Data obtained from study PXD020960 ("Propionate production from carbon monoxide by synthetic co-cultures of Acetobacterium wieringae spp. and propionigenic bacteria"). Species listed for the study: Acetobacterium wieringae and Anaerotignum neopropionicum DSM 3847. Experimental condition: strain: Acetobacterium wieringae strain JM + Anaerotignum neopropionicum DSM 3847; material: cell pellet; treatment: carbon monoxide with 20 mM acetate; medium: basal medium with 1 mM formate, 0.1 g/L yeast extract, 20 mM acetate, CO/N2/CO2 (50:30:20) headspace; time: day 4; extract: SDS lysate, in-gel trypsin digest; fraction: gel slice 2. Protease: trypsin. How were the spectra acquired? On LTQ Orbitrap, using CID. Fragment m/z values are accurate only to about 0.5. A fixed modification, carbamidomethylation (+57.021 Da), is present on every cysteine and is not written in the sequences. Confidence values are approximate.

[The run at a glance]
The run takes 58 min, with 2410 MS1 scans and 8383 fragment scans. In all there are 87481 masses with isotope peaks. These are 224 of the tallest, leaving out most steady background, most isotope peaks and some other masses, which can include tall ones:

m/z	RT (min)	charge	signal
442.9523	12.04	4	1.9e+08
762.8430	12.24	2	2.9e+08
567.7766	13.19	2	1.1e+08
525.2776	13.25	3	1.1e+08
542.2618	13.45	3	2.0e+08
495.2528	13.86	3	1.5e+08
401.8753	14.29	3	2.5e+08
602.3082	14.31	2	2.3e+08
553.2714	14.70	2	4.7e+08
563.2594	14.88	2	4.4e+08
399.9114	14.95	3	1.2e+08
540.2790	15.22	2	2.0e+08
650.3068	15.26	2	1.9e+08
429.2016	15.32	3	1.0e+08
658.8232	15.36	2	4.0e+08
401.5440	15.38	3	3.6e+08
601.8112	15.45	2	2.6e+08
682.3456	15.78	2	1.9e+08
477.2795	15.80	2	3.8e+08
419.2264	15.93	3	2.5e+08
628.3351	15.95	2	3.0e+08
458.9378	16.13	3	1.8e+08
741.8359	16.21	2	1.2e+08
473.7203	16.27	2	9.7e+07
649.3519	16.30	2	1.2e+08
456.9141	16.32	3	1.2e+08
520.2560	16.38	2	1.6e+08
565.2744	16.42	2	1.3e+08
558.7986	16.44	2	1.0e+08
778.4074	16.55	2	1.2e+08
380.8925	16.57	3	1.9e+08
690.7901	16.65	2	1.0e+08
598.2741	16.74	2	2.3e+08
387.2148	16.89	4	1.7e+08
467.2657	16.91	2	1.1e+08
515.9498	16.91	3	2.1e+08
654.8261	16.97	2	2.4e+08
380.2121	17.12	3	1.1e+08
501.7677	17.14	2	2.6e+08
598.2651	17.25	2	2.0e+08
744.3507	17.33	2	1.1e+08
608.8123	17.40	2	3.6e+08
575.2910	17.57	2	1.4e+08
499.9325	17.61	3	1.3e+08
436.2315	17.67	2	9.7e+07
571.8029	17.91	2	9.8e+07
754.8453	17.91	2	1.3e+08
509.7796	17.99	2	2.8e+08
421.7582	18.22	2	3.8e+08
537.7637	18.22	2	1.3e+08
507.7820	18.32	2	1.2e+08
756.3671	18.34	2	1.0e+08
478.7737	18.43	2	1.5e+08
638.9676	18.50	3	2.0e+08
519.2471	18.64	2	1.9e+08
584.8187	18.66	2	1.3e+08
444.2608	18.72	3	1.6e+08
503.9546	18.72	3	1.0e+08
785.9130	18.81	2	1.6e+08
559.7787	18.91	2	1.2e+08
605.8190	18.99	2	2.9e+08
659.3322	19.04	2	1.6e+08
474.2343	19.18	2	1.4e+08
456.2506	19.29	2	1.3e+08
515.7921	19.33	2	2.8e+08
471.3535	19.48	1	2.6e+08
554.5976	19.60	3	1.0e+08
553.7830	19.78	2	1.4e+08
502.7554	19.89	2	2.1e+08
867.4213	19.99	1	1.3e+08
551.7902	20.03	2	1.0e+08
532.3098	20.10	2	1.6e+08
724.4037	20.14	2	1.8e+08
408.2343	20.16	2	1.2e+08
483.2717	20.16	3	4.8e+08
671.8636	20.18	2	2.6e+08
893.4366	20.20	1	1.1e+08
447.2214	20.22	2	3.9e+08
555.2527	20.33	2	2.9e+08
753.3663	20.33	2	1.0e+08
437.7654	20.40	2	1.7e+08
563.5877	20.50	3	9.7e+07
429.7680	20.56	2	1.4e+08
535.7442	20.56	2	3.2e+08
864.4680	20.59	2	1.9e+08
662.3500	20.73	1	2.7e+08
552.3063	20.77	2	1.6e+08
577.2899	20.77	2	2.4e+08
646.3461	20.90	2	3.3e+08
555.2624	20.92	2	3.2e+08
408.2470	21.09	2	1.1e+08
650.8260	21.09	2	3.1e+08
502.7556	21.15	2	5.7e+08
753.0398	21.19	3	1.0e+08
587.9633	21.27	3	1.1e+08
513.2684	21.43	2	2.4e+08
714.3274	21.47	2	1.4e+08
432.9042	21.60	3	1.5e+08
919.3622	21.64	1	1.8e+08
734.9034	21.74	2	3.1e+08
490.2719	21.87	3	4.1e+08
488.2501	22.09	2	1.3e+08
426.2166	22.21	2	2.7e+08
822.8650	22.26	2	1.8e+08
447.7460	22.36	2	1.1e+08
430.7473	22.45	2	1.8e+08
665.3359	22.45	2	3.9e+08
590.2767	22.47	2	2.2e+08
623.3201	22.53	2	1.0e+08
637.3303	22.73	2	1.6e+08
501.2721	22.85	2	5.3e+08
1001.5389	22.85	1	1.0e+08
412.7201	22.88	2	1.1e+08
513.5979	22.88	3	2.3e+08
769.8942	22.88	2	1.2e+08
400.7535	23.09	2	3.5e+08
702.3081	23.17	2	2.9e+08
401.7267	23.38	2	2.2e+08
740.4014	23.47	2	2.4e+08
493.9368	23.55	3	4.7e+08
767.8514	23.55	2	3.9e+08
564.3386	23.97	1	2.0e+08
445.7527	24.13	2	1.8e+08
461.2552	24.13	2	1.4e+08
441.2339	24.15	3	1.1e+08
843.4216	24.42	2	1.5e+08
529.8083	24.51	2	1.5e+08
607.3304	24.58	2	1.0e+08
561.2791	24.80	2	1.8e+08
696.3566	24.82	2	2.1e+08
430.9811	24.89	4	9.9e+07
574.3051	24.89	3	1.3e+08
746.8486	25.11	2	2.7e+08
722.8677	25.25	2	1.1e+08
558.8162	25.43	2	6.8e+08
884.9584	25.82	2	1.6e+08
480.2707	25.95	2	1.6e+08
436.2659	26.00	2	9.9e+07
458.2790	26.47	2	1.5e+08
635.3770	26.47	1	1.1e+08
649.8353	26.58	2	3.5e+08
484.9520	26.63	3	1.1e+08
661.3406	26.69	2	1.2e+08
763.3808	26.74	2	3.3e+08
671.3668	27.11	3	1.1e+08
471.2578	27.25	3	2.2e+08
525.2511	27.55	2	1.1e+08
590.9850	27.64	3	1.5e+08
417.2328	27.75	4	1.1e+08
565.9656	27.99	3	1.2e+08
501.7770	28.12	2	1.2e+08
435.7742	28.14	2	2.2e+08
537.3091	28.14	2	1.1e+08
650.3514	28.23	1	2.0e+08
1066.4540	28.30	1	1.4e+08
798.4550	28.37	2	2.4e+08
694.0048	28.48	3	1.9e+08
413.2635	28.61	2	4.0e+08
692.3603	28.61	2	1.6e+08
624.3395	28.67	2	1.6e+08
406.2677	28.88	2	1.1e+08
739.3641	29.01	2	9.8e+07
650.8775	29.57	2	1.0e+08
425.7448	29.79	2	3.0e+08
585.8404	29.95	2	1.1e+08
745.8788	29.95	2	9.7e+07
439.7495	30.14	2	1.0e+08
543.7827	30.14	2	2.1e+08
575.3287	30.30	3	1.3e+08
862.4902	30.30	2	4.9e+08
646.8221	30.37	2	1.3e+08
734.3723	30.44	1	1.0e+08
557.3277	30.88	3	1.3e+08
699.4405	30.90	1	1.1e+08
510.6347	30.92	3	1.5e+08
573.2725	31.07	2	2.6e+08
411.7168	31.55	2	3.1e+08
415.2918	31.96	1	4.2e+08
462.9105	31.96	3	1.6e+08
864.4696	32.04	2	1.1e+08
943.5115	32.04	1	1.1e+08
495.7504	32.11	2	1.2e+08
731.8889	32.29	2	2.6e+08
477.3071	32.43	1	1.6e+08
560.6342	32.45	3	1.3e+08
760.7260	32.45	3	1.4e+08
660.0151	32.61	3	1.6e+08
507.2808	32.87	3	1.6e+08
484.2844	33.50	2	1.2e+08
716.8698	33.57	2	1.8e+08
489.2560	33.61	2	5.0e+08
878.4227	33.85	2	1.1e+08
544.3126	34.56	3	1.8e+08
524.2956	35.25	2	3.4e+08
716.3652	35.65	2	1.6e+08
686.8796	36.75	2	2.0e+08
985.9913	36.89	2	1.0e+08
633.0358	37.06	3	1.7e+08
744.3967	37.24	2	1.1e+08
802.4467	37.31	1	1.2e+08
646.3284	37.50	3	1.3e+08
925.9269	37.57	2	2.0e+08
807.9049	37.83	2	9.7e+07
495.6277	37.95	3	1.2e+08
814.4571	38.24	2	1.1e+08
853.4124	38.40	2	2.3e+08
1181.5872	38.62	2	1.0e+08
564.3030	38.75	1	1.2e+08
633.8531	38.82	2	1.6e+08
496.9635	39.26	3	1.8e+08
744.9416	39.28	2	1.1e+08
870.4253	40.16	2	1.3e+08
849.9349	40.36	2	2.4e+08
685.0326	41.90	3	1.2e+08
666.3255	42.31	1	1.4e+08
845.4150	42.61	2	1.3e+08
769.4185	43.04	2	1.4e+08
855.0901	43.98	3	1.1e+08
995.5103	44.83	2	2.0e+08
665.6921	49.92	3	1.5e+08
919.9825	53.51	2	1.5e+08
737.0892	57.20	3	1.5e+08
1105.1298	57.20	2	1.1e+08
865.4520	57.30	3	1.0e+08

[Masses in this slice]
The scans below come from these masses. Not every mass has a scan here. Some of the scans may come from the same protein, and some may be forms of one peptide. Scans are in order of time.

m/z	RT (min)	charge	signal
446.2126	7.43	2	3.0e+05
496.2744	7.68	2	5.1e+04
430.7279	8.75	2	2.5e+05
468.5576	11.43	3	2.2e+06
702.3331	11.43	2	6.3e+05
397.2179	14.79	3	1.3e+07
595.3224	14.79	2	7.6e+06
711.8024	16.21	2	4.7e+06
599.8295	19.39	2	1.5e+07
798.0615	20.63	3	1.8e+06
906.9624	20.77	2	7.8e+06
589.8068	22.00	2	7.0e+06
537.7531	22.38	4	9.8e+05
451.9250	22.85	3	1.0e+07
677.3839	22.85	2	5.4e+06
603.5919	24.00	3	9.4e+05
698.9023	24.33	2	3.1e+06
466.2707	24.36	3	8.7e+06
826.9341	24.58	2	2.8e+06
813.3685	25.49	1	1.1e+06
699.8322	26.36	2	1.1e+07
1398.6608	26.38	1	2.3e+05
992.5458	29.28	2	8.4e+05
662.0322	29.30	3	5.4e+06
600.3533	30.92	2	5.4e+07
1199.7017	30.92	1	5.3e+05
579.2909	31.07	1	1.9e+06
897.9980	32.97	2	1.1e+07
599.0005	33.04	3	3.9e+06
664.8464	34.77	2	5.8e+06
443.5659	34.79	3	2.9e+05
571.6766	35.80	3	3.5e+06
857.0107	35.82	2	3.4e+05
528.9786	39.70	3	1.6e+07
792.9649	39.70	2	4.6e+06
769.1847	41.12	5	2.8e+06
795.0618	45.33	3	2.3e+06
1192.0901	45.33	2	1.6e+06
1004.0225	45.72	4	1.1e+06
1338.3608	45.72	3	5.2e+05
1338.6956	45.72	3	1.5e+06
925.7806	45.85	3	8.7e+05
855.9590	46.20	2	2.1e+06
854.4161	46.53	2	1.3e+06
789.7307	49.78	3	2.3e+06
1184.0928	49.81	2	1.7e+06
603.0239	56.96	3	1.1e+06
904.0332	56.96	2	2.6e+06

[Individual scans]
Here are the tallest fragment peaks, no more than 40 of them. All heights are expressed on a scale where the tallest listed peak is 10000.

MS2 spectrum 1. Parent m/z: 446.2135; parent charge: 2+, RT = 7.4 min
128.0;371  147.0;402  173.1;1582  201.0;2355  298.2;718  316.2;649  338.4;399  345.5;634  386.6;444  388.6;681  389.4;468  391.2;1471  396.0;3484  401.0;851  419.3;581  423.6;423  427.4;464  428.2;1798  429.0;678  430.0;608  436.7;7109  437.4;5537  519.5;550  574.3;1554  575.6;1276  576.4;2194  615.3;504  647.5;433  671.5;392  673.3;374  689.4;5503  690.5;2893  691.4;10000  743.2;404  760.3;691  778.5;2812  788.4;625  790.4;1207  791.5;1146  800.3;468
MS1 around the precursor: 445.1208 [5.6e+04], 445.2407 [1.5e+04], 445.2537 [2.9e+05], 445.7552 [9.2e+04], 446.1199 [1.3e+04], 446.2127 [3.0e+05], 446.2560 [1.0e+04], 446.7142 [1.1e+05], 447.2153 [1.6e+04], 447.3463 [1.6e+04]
Sequence: LSDGQTDR
How sure: 99%
Identified fragments: 173.1 is a2; 201.0 is b2; 298.2 is b3-18; 316.2 is b3; 391.2 is y3; 519.5 is y4; 574.3 is a6; 576.4 is y5; 673.3 is y6-18; 691.4 is y6; 760.3 is y7-18; 778.5 is y7

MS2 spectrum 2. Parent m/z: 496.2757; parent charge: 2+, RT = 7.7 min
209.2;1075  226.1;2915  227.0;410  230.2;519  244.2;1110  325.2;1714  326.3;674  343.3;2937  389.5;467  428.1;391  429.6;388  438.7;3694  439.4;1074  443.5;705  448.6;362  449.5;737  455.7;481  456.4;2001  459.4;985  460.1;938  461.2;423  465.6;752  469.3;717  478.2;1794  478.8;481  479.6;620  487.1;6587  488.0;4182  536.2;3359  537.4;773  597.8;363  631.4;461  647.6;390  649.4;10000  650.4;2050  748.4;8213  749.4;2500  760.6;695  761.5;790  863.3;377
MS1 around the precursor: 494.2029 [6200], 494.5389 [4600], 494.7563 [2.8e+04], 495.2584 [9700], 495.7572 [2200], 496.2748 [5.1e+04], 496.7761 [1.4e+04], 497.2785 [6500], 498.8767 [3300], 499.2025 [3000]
Sequence: DKVISGTSGK
How sure: 99%
Identified fragments: 226.1 is b2-18; 244.2 is b2; 325.2 is b3-18 or y7^2; 343.3 is b3; 438.7 is y9^2; 439.4 is b4-17; 449.5 is y5; 456.4 is b4; 487.1 is prec-18^2; 536.2 is y6; 631.4 is y7-18; 649.4 is y7; 650.4 is y7 isotope; 748.4 is y8; 749.4 is y8 isotope; 760.6 is a8

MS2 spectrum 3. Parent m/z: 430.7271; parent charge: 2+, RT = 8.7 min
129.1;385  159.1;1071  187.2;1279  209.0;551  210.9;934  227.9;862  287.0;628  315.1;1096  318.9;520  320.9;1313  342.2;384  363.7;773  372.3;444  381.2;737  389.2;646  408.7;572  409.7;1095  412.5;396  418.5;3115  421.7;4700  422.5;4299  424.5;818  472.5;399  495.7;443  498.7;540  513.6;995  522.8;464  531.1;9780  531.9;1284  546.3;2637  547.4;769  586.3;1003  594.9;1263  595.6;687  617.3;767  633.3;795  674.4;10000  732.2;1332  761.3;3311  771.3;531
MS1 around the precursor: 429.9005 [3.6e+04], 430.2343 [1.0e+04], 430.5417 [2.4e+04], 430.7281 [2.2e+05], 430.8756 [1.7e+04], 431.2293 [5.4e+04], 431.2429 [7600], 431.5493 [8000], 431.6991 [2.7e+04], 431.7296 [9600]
Sequence: VSGAGDNIK
How sure: 99%
Identified fragments: 129.1 is y1-18; 159.1 is a2; 187.2 is b2; 315.1 is b4; 372.3 is b5; 381.2 is y8^2; 421.7 is prec-18^2; 546.3 is y5; 547.4 is y5 isotope; 617.3 is y6; 674.4 is y7; 761.3 is y8

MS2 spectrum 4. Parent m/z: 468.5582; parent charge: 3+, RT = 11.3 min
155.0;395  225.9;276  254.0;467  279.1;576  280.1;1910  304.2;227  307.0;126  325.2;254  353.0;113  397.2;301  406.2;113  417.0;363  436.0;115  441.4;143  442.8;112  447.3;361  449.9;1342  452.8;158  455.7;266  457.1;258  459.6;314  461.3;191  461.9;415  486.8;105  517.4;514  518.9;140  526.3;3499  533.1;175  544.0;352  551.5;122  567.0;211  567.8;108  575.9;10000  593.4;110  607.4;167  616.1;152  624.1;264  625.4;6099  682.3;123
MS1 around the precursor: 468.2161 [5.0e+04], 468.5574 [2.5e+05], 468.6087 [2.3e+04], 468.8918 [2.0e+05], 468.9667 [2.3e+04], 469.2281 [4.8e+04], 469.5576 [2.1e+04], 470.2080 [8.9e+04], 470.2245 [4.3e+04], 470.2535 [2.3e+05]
Sequence: GPVVEEADRM[+15.9949]ER
How sure: 99%
Identified fragments: 155.0 is b2; 254.0 is b3; 325.2 is a4; 397.2 is y6^2; 449.9 is y11^3; 461.9 is y7^2; 526.3 is y8^2; 575.9 is y9^2; 625.4 is y10^2

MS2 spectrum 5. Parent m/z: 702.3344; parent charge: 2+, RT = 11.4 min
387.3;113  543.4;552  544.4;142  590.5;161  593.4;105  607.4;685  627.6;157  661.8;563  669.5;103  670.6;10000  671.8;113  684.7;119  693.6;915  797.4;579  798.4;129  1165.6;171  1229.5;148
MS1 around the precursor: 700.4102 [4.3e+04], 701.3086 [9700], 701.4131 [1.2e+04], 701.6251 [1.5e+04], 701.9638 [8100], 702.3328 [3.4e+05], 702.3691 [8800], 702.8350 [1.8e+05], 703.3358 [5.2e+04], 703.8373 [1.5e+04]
Sequence: GPVVEEADRM[+15.9949]ER
How sure: 60%
Identified fragments: 593.4 is b6-18; 607.4 is y4; 693.6 is prec-18^2; 797.4 is b8; 798.4 is b8 isotope; 1229.5 is b11

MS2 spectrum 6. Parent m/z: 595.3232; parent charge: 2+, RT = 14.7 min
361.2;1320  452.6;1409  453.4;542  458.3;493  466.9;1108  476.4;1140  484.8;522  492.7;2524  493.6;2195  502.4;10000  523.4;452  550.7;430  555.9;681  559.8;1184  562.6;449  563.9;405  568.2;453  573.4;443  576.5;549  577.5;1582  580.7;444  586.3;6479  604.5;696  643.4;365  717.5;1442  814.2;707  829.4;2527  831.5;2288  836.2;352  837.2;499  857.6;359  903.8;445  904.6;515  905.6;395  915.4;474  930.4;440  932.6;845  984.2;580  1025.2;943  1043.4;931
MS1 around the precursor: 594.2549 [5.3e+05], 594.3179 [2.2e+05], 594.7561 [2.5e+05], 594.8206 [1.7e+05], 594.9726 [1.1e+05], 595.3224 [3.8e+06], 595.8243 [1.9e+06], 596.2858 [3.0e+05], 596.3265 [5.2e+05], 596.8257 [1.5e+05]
Sequence: ADATNLKDTIK
How sure: 99%
Identified fragments: 361.2 is y3; 458.3 is y4-18; 466.9 is y8^2; 476.4 is y4; 502.4 is y9^2; 559.8 is y10^2; 568.2 is b6-18; 604.5 is y5; 717.5 is y6; 829.4 is b8; 831.5 is y7; 930.4 is b9; 932.6 is y8; 1043.4 is b10

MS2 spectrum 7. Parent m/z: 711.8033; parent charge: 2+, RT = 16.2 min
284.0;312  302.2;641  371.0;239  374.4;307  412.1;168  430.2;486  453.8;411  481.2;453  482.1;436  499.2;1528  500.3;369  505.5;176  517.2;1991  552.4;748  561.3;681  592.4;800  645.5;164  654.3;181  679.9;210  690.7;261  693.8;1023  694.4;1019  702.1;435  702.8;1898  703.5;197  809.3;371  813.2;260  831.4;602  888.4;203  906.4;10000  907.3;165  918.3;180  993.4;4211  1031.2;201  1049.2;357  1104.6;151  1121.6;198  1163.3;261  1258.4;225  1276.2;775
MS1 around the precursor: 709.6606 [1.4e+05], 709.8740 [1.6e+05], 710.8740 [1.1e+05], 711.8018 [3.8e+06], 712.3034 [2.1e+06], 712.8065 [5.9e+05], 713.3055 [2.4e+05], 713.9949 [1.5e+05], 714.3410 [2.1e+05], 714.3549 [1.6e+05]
Sequence: DGEQSPGCSMNLK
How sure: 99%
Identified fragments: 284.0 is b3-18; 302.2 is b3; 374.4 is y3; 412.1 is b4-18; 430.2 is b4; 453.8 is y8^2; 499.2 is b5-18; 517.2 is b5; 552.4 is y10-18^2; 561.3 is y10^2; 592.4 is y5; 702.8 is prec-18^2; 809.3 is y7; 813.2 is b8-18; 831.4 is b8; 888.4 is y8-18; 906.4 is y8; 907.3 is y8 isotope; 918.3 is b9; 993.4 is y9; 1031.2 is b10-18; 1049.2 is b10; 1163.3 is b11; 1258.4 is b12-18

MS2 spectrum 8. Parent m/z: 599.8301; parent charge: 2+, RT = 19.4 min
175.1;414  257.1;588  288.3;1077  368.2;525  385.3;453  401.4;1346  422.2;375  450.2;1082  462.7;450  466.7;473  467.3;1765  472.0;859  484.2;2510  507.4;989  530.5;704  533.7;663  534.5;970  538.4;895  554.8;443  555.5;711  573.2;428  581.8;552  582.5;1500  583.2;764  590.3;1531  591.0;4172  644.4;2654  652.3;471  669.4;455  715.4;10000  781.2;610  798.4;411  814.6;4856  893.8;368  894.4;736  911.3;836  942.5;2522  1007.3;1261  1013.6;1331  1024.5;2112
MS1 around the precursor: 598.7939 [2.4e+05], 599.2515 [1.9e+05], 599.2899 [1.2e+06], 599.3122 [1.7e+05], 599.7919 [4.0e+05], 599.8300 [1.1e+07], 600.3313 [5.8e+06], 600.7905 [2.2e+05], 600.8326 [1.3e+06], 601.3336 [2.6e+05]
Sequence: ANAQVANEIIR
How sure: 99%
Identified fragments: 175.1 is y1; 257.1 is b3; 288.3 is y2; 368.2 is b4-17; 385.3 is b4; 401.4 is y3; 467.3 is b5-17; 472.0 is y8^2; 484.2 is b5; 507.4 is y9^2; 530.5 is y4; 538.4 is b6-17; 591.0 is prec-18^2; 644.4 is y5; 652.3 is b7-17; 669.4 is b7; 715.4 is y6; 781.2 is b8-17; 798.4 is b8; 814.6 is y7; 894.4 is b9-17; 911.3 is b9; 942.5 is y8; 1013.6 is y9; 1024.5 is b10

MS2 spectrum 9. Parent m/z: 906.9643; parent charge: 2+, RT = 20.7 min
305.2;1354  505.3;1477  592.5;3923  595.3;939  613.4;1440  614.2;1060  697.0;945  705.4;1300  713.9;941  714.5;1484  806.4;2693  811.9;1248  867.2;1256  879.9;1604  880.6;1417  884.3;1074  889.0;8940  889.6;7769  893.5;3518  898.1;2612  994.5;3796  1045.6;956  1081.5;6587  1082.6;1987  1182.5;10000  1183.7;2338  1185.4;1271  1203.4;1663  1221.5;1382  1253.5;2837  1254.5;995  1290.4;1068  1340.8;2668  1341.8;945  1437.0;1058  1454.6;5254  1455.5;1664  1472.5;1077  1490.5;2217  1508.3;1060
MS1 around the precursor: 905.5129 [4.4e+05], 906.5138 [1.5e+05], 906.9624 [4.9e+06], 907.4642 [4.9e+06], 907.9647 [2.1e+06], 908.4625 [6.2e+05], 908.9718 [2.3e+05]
Sequence: ATSVNSATSTSTLSSLSAK
How sure: 99%
Identified fragments: 305.2 is y3; 505.3 is y5; 592.5 is y6; 613.4 is b7-18; 705.4 is y7; 714.5 is b8-18; 806.4 is y8; 811.9 is y17-18^2; 893.5 is y9; 898.1 is prec-18^2; 994.5 is y10; 1081.5 is y11; 1082.6 is y11 isotope; 1182.5 is y12; 1183.7 is y12 isotope; 1221.5 is b13; 1253.5 is y13; 1254.5 is y13 isotope; 1340.8 is y14; 1341.8 is y14 isotope; 1454.6 is y15; 1455.5 is y15 isotope

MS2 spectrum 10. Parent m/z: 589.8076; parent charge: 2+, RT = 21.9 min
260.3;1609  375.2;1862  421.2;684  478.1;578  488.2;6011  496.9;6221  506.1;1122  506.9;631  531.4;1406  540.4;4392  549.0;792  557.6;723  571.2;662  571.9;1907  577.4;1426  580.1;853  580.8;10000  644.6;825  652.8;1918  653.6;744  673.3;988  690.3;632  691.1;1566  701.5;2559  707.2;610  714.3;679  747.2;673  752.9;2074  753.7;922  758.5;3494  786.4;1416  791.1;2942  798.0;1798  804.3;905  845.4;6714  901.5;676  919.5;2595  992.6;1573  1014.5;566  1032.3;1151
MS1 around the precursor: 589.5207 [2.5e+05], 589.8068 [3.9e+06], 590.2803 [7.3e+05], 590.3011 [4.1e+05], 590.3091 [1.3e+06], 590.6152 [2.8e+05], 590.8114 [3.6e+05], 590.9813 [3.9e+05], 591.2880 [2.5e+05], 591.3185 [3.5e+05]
Sequence: VSM[+15.9949]SGGGVLDLK
How sure: 99%
Identified fragments: 260.3 is y2; 375.2 is y3; 421.2 is b4; 478.1 is b5; 488.2 is y4; 496.9 is y10^2; 531.4 is y11-18^2; 540.4 is y11^2; 580.8 is prec-18^2; 644.6 is y6; 673.3 is b8-18; 701.5 is y7; 758.5 is y8; 786.4 is b9-18; 804.3 is b9; 845.4 is y9; 901.5 is b10-18; 919.5 is b10; 992.6 is y10; 1014.5 is b11-18; 1032.3 is b11

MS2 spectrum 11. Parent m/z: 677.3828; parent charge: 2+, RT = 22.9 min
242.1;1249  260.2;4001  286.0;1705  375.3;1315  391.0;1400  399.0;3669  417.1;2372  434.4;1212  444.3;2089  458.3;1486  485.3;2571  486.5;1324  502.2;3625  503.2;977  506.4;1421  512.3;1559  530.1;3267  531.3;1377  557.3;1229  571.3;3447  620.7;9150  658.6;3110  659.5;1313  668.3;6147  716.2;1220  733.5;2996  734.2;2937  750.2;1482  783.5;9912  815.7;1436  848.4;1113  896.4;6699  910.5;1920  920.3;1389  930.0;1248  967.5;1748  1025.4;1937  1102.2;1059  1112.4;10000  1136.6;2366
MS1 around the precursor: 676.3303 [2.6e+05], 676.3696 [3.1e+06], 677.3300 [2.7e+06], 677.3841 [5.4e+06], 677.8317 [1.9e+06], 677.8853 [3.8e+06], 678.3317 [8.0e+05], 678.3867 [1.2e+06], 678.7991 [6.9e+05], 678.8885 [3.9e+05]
Sequence: IKSELPELPEAK
How sure: 99%
Identified fragments: 242.1 is b2; 444.3 is y4; 458.3 is b4; 557.3 is y5; 571.3 is b5; 620.7 is y11^2; 783.5 is y7; 896.4 is y8; 910.5 is b8; 1025.4 is y9; 1112.4 is y10; 1136.6 is b10

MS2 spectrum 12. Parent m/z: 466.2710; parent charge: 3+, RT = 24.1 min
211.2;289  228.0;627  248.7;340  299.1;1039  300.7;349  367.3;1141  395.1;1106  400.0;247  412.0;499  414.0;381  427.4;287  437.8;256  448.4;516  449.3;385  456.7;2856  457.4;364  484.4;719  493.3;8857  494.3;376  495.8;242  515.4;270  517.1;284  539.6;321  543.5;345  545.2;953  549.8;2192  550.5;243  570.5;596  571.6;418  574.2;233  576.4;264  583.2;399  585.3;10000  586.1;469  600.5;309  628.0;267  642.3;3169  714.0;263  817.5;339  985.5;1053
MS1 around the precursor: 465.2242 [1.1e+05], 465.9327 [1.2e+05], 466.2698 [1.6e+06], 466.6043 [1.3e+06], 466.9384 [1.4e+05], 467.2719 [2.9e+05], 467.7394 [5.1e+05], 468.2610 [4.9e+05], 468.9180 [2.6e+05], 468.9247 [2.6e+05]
Sequence: INAIPGLSCVKPK
How sure: 90%
Identified fragments: 228.0 is b2; 299.1 is b3; 367.3 is y10^3; 395.1 is b4-17; 412.0 is b4; 493.3 is y9^2; 549.8 is y10^2; 585.3 is y11^2; 642.3 is y12^2; 985.5 is y9

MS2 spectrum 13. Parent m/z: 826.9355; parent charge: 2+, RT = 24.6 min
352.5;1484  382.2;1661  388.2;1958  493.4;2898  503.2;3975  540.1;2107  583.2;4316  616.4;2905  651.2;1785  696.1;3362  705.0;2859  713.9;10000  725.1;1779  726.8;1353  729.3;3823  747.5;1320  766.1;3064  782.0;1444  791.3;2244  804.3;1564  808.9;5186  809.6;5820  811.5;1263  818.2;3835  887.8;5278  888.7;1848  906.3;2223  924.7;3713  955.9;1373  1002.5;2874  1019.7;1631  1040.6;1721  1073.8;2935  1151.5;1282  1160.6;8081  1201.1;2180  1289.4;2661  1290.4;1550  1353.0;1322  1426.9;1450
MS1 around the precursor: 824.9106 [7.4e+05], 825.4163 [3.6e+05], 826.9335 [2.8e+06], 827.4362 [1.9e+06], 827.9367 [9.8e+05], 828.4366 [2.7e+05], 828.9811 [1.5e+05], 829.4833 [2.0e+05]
Sequence: LLHESADGTLLDVNR
How sure: 99%
Identified fragments: 388.2 is y3; 493.4 is b4; 503.2 is y4; 616.4 is y5; 651.2 is b6; 705.0 is y13-18^2; 713.9 is y13^2; 729.3 is y6; 818.2 is prec-18^2; 887.8 is y8; 888.7 is y8 isotope; 906.3 is b9-18; 1002.5 is y9; 1160.6 is y11; 1426.9 is y13

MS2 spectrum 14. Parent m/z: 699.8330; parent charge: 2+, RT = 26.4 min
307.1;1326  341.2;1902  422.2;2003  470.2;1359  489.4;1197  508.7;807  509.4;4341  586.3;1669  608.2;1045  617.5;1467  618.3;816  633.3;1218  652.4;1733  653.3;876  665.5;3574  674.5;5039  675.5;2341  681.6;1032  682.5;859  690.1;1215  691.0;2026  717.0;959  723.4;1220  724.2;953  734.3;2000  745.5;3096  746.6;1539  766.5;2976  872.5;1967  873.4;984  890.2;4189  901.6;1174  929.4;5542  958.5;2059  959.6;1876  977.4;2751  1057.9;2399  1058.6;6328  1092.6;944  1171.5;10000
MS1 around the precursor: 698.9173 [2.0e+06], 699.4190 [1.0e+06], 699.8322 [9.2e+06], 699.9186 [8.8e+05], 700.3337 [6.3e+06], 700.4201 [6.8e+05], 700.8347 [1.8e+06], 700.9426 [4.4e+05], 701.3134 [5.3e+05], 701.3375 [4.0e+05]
Sequence: NILEYTGVSDCK
How sure: 99%
Identified fragments: 307.1 is y2; 341.2 is b3; 422.2 is y3; 470.2 is b4; 509.4 is y4; 586.3 is y10^2; 608.2 is y5; 633.3 is b5; 665.5 is y6; 691.0 is prec-18^2; 734.3 is b6; 766.5 is y7; 872.5 is b8-18; 890.2 is b8; 929.4 is y8; 977.4 is b9; 1058.6 is y9; 1092.6 is b10; 1171.5 is y10

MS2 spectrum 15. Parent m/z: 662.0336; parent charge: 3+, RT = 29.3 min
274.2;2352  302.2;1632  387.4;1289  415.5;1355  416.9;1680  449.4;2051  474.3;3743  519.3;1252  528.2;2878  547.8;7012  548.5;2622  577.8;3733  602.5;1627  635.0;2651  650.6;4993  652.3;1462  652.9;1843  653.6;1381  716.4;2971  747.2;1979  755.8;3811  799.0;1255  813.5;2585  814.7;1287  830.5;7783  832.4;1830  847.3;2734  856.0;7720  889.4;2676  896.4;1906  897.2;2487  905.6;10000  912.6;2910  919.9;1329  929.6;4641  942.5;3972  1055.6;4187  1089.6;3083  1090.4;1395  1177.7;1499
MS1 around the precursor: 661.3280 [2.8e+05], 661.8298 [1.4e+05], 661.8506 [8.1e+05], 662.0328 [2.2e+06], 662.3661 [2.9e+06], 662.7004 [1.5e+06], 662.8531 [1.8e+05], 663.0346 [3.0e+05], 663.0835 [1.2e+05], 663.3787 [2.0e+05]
Sequence: KTDGLNAELIVNNQSIVR
How sure: 99%
Identified fragments: 274.2 is y2; 387.4 is y3; 415.5 is b8^2 or y7^2; 474.3 is y4; 519.3 is b10-18^2; 528.2 is b10^2; 577.8 is b11^2; 602.5 is y5; 635.0 is b12^2; 716.4 is y6; 755.8 is b14^2; 813.5 is y7-17; 830.5 is y7; 856.0 is b16^2; 905.6 is b17^2; 929.6 is y8; 942.5 is b9; 1055.6 is b10

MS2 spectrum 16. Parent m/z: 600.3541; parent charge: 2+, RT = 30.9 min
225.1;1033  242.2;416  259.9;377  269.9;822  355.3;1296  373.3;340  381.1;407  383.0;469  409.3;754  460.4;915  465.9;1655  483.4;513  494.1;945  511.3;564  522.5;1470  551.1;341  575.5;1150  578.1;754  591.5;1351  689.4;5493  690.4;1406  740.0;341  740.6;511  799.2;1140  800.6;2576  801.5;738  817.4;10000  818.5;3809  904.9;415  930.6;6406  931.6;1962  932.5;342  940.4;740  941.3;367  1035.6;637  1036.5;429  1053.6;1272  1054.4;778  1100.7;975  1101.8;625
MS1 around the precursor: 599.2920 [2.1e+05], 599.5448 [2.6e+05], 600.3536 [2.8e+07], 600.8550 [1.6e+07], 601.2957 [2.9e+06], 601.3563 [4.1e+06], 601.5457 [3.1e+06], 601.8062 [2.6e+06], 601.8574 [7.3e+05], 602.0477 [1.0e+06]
Sequence: VGLLQNDSILK
How sure: 99%
Identified fragments: 355.3 is a4 or y3-18; 373.3 is y3; 409.3 is y7^2; 460.4 is y4; 465.9 is y8^2; 483.4 is a5; 511.3 is b5; 522.5 is y9^2; 551.1 is y10^2; 575.5 is y5; 591.5 is prec-18^2; 689.4 is y6; 690.4 is y6 isotope; 740.6 is b7; 817.4 is y7; 818.5 is y7 isotope; 930.6 is y8; 931.6 is y8 isotope; 940.4 is b9; 941.3 is b9 isotope; 1035.6 is b10-18; 1053.6 is b10; 1100.7 is y10; 1101.8 is y10 isotope

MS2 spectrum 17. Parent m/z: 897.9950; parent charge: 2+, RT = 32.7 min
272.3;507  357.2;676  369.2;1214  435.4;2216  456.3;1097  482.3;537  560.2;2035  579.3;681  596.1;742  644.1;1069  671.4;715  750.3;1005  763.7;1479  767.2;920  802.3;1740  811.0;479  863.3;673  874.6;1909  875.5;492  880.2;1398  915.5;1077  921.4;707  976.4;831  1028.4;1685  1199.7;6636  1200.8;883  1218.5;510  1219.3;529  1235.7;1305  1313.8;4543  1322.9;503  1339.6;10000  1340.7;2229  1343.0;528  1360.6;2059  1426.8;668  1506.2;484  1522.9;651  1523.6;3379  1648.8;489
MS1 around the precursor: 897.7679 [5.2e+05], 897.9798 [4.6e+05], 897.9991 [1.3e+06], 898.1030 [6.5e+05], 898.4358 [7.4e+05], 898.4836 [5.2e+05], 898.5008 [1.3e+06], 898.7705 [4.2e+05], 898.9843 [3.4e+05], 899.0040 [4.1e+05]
Sequence: GIVVINPNNPTGALYPR
How sure: 90%
Identified fragments: 272.3 is y2; 369.2 is b4; 435.4 is y3; 482.3 is b5; 579.3 is b6-17; 763.7 is y14^2; 874.6 is y8; 875.5 is y8 isotope; 921.4 is b9; 1199.7 is y11; 1200.8 is y11 isotope; 1313.8 is y12; 1360.6 is b14; 1426.8 is y13; 1523.6 is b15

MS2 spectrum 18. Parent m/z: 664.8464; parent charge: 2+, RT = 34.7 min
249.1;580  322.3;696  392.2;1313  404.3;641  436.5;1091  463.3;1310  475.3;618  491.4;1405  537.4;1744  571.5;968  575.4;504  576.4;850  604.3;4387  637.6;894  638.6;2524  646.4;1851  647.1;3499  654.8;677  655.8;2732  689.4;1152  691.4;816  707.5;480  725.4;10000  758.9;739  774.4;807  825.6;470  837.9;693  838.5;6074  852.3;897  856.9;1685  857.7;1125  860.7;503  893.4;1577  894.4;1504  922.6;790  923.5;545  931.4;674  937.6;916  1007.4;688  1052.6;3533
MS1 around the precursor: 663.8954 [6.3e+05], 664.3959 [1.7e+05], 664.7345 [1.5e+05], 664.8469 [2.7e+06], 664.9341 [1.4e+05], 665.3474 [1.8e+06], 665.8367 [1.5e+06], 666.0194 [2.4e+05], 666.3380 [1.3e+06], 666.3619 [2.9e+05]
Sequence: YLDVLSTTNFR
How sure: 99%
Identified fragments: 249.1 is a2; 322.3 is y2; 392.2 is b3; 436.5 is y3; 463.3 is a4; 491.4 is b4; 537.4 is y4; 576.4 is a5; 604.3 is b5; 638.6 is y5; 655.8 is prec-18^2; 691.4 is b6; 707.5 is y6-18; 725.4 is y6; 774.4 is b7-18; 838.5 is y7; 893.4 is b8; 937.6 is y8; 1007.4 is b9; 1052.6 is y9

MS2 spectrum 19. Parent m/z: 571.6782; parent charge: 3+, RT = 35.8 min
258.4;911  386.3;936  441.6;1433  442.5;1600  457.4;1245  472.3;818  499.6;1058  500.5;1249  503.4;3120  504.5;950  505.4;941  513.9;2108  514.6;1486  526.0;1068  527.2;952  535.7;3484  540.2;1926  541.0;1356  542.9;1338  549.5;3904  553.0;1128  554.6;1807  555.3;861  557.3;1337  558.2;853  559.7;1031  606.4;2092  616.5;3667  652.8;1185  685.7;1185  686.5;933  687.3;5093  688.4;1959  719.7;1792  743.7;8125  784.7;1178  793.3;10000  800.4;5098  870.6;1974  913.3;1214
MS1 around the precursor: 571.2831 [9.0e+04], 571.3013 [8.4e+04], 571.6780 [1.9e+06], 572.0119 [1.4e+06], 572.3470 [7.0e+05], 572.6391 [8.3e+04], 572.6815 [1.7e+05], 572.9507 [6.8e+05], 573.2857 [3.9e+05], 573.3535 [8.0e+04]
Sequence: KVITDKDILALVEQK
How sure: 99%
Identified fragments: 386.3 is y10^3 or y3-18; 442.5 is b4; 457.4 is y8^2 or b8^2; 503.4 is y4; 504.5 is y4 isotope; 513.9 is b9^2; 514.6 is y9^2; 540.2 is b5-17 or b10-18^2; 549.5 is b10^2; 557.3 is b5; 616.5 is y5; 687.3 is y6; 688.4 is y6 isotope; 743.7 is y13^2; 793.3 is y14^2; 800.4 is y7 or b7; 913.3 is b8 or y8

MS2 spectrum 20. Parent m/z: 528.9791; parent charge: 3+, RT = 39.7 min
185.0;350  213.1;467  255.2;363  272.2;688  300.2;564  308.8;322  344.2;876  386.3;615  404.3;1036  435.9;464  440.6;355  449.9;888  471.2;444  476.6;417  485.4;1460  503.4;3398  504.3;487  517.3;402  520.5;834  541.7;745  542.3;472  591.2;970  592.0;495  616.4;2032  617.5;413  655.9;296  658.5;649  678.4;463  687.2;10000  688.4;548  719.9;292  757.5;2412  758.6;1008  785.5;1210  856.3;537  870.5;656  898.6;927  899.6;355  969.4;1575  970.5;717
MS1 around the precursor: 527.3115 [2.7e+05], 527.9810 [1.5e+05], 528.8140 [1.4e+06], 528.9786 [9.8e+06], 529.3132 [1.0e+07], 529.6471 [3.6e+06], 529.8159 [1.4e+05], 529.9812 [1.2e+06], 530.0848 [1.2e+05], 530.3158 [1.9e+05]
Compared with scan 19, this peptide measures about 128.10 Da lighter. Shared peaks include that scan's y4 and y5. Shifted by that mass, divided by the ion's charge: scan 19's b9^2 to 449.9 (b8^2 here).
Sequence: VITDKDILALVEQK
How sure: 99%
Identified fragments: 213.1 is b2; 308.8 is y5^2; 344.2 is y6^2; 404.3 is y3; 449.9 is b8^2; 485.4 is b9^2 or y4-18; 503.4 is y4; 504.3 is y4 isotope; 591.2 is b11^2; 616.4 is y5; 617.5 is y5 isotope; 655.9 is b12^2; 687.2 is y12^2; 719.9 is b13^2; 757.5 is a7; 785.5 is b7; 898.6 is b8; 899.6 is b8 isotope

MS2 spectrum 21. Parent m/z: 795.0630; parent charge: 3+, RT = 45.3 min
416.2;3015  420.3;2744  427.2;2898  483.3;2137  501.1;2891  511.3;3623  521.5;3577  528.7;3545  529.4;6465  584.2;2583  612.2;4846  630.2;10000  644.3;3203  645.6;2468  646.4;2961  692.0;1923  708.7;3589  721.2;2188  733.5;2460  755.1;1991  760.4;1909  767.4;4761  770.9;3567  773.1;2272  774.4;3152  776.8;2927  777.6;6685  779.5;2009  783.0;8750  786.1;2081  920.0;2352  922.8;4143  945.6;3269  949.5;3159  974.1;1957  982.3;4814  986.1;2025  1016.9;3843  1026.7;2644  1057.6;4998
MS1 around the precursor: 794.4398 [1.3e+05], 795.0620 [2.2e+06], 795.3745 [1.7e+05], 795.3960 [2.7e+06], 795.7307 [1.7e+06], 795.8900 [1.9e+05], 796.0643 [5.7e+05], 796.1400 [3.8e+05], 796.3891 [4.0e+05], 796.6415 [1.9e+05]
Sequence: TGM[+15.9949]AGLVSGLDTDSLVESLTSASR
How sure: 90%
Identified fragments: 420.3 is y4; 521.5 is y5; 529.4 is b6-18; 646.4 is b7; 733.5 is b8; 767.4 is b16^2; 949.5 is y9

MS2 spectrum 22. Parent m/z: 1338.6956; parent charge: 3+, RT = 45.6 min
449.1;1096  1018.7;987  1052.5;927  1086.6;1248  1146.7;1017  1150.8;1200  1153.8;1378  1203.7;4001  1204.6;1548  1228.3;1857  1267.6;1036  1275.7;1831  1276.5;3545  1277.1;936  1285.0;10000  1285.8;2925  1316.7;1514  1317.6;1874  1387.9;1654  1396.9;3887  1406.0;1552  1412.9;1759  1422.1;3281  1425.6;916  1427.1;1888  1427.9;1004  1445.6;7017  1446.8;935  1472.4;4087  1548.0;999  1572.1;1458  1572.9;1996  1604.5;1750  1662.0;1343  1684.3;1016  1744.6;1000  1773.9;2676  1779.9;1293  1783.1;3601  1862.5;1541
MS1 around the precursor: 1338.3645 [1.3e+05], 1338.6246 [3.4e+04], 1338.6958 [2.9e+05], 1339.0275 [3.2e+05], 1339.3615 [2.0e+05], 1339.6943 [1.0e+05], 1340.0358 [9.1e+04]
Sequence: ITQLATNQTVTGTDPATKPLSGSDAVEIGNLLDEIGTGSK with an M+1 precursor
How sure: 75%
Lower-ranked matches: ITQLATN[+0.9840]QTVTGTDPATKPLSGSDAVEIGNLLDEIGTGSK [5%]
Identified fragments (best match): 449.1 is y5; 1052.5 is b10-18; 1086.6 is y22^2; 1146.7 is y11; 1150.8 is y23^2; 1203.7 is y12; 1204.6 is y12 isotope; 1275.7 is b26-18^2; 1285.0 is y26^2 or b26^2; 1316.7 is y13; 1396.9 is b28-18^2; 1406.0 is b28^2; 1412.9 is y29-18^2; 1422.1 is y29^2; 1425.6 is b29-17^2 or b29-18^2; 1445.6 is y14; 1472.4 is y30^2; 1548.0 is b31^2; 1572.1 is y32^2; 1604.5 is b32^2; 1662.0 is b33^2; 1684.3 is y34-18^2; 1773.9 is b35-18^2; 1783.1 is b35^2

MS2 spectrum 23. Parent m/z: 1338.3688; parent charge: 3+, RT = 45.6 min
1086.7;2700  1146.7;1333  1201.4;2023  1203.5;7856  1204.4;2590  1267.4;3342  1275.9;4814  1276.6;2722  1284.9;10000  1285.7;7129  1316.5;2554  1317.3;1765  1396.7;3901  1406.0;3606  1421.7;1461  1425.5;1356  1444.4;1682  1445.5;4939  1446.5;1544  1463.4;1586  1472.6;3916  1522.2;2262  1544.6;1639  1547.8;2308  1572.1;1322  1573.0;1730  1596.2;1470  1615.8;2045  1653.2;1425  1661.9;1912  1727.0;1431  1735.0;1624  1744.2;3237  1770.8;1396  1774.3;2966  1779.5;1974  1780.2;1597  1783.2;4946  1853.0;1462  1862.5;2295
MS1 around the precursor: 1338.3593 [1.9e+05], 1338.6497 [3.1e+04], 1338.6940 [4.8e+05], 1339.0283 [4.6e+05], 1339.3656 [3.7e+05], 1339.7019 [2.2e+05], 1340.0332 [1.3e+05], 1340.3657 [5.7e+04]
Sequence: ITQLATNQTVTGTDPATKPLSGSDAVEIGNLLDEIGTGSK
How sure: 90%
Identified fragments: 1086.7 is y22^2; 1146.7 is y11; 1201.4 is y24^2; 1203.5 is y12; 1204.4 is y12 isotope; 1284.9 is b26^2 or y26^2; 1316.5 is y13; 1396.7 is b28-18^2; 1406.0 is b28^2; 1421.7 is y29^2; 1444.4 is b14; 1445.5 is y14; 1446.5 is y14 isotope; 1472.6 is y30^2; 1522.2 is y31^2; 1544.6 is y15; 1547.8 is b31^2; 1572.1 is y32^2; 1615.8 is y16; 1661.9 is b33^2; 1744.2 is y35^2; 1779.5 is y36^2; 1783.2 is b35^2; 1853.0 is b37-18^2

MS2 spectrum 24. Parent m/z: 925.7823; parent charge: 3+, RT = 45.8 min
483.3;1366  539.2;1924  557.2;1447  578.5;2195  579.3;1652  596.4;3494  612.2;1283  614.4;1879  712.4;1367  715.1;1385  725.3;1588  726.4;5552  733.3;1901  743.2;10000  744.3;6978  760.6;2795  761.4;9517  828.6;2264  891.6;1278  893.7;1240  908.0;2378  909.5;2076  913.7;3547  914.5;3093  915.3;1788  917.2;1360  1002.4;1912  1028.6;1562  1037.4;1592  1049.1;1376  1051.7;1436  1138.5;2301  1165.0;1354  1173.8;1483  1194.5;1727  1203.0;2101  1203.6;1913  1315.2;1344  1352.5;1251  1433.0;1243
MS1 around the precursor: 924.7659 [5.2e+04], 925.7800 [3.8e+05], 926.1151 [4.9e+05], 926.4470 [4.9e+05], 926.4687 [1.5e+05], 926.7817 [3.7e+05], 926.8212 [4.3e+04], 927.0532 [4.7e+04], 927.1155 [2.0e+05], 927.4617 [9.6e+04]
Sequence: GSLIEMAGYESTLSNTENSITESITK
How sure: 60%
Identified fragments: 712.4 is y13^2; 1028.6 is y19-18^2; 1037.4 is y19^2; 1138.5 is b11 or y21^2; 1203.0 is y22^2; 1315.2 is b25^2; 1352.5 is b13

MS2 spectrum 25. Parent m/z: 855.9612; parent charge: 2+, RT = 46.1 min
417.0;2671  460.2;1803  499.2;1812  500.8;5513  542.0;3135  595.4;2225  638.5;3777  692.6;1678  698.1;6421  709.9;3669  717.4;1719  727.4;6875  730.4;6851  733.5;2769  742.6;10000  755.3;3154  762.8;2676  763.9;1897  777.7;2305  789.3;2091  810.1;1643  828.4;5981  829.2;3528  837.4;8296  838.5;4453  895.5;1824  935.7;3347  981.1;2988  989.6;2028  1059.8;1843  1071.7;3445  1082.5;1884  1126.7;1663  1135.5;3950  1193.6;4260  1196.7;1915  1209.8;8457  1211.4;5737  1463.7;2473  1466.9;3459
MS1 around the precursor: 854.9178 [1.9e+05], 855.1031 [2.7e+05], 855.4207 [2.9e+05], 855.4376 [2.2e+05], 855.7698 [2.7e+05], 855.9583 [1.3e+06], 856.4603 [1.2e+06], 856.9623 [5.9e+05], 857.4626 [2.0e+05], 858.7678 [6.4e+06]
Sequence: CGVPLIEIVTEPDLR
How sure: 90%
Identified fragments: 499.2 is a5; 698.1 is y12^2; 730.4 is y6; 1071.7 is y9; 1082.5 is b10; 1193.6 is b11-18; 1211.4 is b11

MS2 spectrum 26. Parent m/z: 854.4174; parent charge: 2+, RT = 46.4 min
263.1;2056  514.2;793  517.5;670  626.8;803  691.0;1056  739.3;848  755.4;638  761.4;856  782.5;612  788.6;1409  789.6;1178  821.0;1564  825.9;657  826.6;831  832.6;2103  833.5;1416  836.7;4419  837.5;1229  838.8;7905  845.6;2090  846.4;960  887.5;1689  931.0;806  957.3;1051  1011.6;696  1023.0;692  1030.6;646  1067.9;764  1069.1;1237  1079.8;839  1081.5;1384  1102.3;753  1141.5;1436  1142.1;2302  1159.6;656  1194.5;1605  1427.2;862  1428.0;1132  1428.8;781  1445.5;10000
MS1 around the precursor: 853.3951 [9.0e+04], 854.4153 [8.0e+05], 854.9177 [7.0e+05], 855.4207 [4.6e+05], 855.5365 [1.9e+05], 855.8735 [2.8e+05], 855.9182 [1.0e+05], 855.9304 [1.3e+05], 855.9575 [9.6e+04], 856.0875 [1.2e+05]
Sequence: DGIDIIM[+15.9949]LNTGNTAPF
How sure: 90%
Identified fragments: 263.1 is y2; 514.2 is b5; 821.0 is y8; 845.6 is prec-18^2; 887.5 is b8; 1081.5 is y10; 1102.3 is b10; 1141.5 is b11-18; 1159.6 is b11; 1194.5 is y11; 1428.8 is b14-17; 1445.5 is b14

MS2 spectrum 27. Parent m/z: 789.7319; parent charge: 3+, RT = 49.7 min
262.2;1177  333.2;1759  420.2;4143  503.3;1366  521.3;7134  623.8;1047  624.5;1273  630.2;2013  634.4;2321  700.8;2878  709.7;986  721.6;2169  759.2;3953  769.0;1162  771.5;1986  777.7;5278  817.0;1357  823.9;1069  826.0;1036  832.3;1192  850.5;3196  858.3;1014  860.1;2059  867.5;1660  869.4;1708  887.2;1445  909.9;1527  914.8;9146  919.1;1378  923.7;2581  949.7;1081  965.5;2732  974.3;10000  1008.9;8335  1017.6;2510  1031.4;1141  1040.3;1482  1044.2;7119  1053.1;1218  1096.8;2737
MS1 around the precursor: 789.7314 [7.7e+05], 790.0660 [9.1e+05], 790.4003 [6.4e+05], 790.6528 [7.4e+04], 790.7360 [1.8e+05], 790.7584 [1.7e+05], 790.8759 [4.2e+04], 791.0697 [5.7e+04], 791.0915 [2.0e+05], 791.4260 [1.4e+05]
Against scan 21, this peptide measures about 15.99 Da lighter. The peaks in common include scan 21's y4 and y5. Moved by the same mass, divided by the ion's charge: scan 21's b7 to 630.2, b16^2 to 759.2.
Sequence: TGMAGLVSGLDTDSLVESLTSASR
How sure: 99%
Identified fragments: 262.2 is y2; 333.2 is y3; 420.2 is y4; 503.3 is y5-18 or a6; 521.3 is y5; 630.2 is b7; 634.4 is y6; 700.8 is b15-18^2; 721.6 is y7; 759.2 is b16^2; 817.0 is y16-18^2; 823.9 is b17^2; 826.0 is y16^2; 850.5 is y8; 867.5 is b18^2; 869.4 is y17^2 or b10-18; 919.1 is y18^2; 965.5 is b20-18^2; 974.3 is b20^2

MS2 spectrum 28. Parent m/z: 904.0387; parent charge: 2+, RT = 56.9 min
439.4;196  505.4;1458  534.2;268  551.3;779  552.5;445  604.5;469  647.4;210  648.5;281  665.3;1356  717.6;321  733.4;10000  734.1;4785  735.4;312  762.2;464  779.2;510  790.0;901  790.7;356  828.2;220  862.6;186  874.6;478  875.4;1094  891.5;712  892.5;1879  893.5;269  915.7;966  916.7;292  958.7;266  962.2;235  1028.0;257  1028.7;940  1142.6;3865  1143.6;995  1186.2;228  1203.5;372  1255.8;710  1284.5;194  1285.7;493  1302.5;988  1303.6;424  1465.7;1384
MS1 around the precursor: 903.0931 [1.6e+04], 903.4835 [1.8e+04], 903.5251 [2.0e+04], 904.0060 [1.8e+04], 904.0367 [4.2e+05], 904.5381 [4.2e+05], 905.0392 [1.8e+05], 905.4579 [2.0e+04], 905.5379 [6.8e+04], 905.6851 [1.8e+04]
Sequence: DLLPLINLPTLVCVAR
How sure: 90%
Identified fragments: 439.4 is b4; 505.4 is y4; 534.2 is b5-18; 604.5 is y5; 647.4 is b6-18; 665.3 is b6; 733.4 is y13^2; 762.2 is b7-17; 779.2 is b7; 790.0 is y14^2; 874.6 is b8-18; 875.4 is b8-17; 892.5 is b8; 893.5 is b8 isotope; 915.7 is y8; 916.7 is y8 isotope; 1028.7 is y9; 1142.6 is y10; 1143.6 is y10 isotope; 1203.5 is b11; 1255.8 is y11; 1285.7 is b12-17; 1302.5 is b12; 1303.6 is b12 isotope; 1465.7 is y13

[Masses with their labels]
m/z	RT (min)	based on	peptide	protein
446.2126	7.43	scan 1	LSDGQTDR	Flagellar hook-associated protein 2 (A0A5D0WPJ0)
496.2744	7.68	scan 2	DKVISGTSGK	Aspartyl/glutamyl-tRNA(Asn/Gln) amidotransferase subunit B (A0A1F2PGG8)
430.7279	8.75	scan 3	VSGAGDNIK	Flagellar hook-associated protein 2 (A0A5D0WPJ0)
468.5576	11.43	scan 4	GPVVEEADRM[+15.9949]ER	alaA
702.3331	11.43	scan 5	GPVVEEADRM[+15.9949]ER (uncertain)	alaA, if the peptide is right
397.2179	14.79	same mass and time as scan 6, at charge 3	ADATNLKDTIK	Flagellar hook-associated protein 2 (A0A5D0WPJ0)
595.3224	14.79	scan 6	ADATNLKDTIK	Flagellar hook-associated protein 2 (A0A5D0WPJ0)
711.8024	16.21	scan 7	DGEQSPGCSMNLK	2-isopropylmalate synthase (A0A1F2PJ10)
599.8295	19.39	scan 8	ANAQVANEIIR	Aspartyl/glutamyl-tRNA(Asn/Gln) amidotransferase subunit B (A0A1F2PGG8)
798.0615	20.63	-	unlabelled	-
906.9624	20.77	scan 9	ATSVNSATSTSTLSSLSAK	Flagellar hook-associated protein 2 (A0A5D0WPJ0)
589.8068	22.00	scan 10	VSM[+15.9949]SGGGVLDLK	Flagellar hook-associated protein 2 (A0A5D0WPJ0)
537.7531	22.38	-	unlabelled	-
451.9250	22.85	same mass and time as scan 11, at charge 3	IKSELPELPEAK	Aspartyl/glutamyl-tRNA(Asn/Gln) amidotransferase subunit B (A0A1F2PGG8)
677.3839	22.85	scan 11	IKSELPELPEAK	Aspartyl/glutamyl-tRNA(Asn/Gln) amidotransferase subunit B (A0A1F2PGG8)
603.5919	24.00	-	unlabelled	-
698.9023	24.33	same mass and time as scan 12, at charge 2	INAIPGLSCVKPK	alaA
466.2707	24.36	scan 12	INAIPGLSCVKPK	alaA
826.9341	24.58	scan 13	LLHESADGTLLDVNR	Aspartyl/glutamyl-tRNA(Asn/Gln) amidotransferase subunit B (A0A1F2PGG8)
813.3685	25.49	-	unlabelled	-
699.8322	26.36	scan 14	NILEYTGVSDCK	Aspartyl/glutamyl-tRNA(Asn/Gln) amidotransferase subunit B (A0A1F2PGG8)
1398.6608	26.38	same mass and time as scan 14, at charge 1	NILEYTGVSDCK	Aspartyl/glutamyl-tRNA(Asn/Gln) amidotransferase subunit B (A0A1F2PGG8)
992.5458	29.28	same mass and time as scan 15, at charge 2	KTDGLNAELIVNNQSIVR	Flagellar hook-associated protein 2 (A0A5D0WPJ0)
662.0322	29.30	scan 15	KTDGLNAELIVNNQSIVR	Flagellar hook-associated protein 2 (A0A5D0WPJ0)
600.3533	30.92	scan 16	VGLLQNDSILK	Flagellar hook-associated protein 2 (A0A5D0WPJ0)
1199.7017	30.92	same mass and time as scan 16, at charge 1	VGLLQNDSILK	Flagellar hook-associated protein 2 (A0A5D0WPJ0)
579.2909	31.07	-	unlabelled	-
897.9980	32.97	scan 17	GIVVINPNNPTGALYPR	alaA
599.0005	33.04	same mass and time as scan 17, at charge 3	GIVVINPNNPTGALYPR	alaA
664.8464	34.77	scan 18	YLDVLSTTNFR	Flagellar hook-associated protein 2 (A0A5D0WPJ0)
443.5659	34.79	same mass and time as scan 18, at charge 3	YLDVLSTTNFR	Flagellar hook-associated protein 2 (A0A5D0WPJ0)
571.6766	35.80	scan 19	KVITDKDILALVEQK	2-isopropylmalate synthase (A0A1F2PJ10)
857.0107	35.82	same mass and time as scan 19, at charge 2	KVITDKDILALVEQK	2-isopropylmalate synthase (A0A1F2PJ10)
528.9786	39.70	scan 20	VITDKDILALVEQK	2-isopropylmalate synthase (A0A1F2PJ10)
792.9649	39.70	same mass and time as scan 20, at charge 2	VITDKDILALVEQK	2-isopropylmalate synthase (A0A1F2PJ10)
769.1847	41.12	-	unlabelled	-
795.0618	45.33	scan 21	TGM[+15.9949]AGLVSGLDTDSLVESLTSASR	Flagellar hook-associated protein 2 (A0A5D0WPJ0)
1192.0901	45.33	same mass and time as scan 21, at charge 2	TGM[+15.9949]AGLVSGLDTDSLVESLTSASR	Flagellar hook-associated protein 2 (A0A5D0WPJ0)
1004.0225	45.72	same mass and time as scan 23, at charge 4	ITQLATNQTVTGTDPATKPLSGSDAVEIGNLLDEIGTGSK	Flagellar hook-associated protein 2 (A0A5D0WPJ0)
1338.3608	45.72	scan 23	ITQLATNQTVTGTDPATKPLSGSDAVEIGNLLDEIGTGSK	Flagellar hook-associated protein 2 (A0A5D0WPJ0)
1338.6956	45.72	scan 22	ITQLATNQTVTGTDPATKPLSGSDAVEIGNLLDEIGTGSK with an M+1 precursor (uncertain)	Flagellar hook-associated protein 2 (A0A5D0WPJ0), if the peptide is right
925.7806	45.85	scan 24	GSLIEMAGYESTLSNTENSITESITK (uncertain)	Flagellar hook-associated protein 2 (A0A5D0WPJ0), if the peptide is right
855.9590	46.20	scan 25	CGVPLIEIVTEPDLR	Aspartyl/glutamyl-tRNA(Asn/Gln) amidotransferase subunit B (A0A1F2PGG8)
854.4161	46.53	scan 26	DGIDIIM[+15.9949]LNTGNTAPF	alaA
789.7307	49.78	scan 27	TGMAGLVSGLDTDSLVESLTSASR	Flagellar hook-associated protein 2 (A0A5D0WPJ0)
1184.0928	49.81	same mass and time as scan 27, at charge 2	TGMAGLVSGLDTDSLVESLTSASR	Flagellar hook-associated protein 2 (A0A5D0WPJ0)
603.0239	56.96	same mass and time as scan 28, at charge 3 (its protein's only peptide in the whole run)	DLLPLINLPTLVCVAR	ydjP (rests on one peptide)
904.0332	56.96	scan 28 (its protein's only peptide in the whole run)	DLLPLINLPTLVCVAR	ydjP (rests on one peptide)

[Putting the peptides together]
- Scans 1, 3, 6, 9, 10, 15, 16, 18, 21, 23 and 27: 10 peptides of Flagellar hook-associated protein 2 (FXB42_08965, A0A5D0WPJ0). These scans cover residues 2-44, 78-88, 123-162, 219-230, 252-259, 330-338, 359-376, 404-414 and 464-474 of its 634 residues. Scans 22 and 24 may belong here too.
- Scans 2, 8, 11, 13, 14 and 25: 6 peptides of Aspartyl/glutamyl-tRNA(Asn/Gln) amidotransferase subunit B (gatB_2, A0A1F2PGG8). These scans cover residues 130-159, 173-184, 289-300, 379-388 and 460-470 of its 478 residues.
- Scans 4, 12, 17 and 26: 4 peptides of alanine transaminase (alaA, A0A1F2PNF0). These scans cover residues 19-46, 171-187 and 317-329 of its 405 residues. Scan 5 may belong here too.
- Scans 7, 19 and 20: 3 peptides of 2-isopropylmalate synthase (leuA_4, A0A1F2PJ10). These scans cover residues 14-26 and 368-382 of its 517 residues.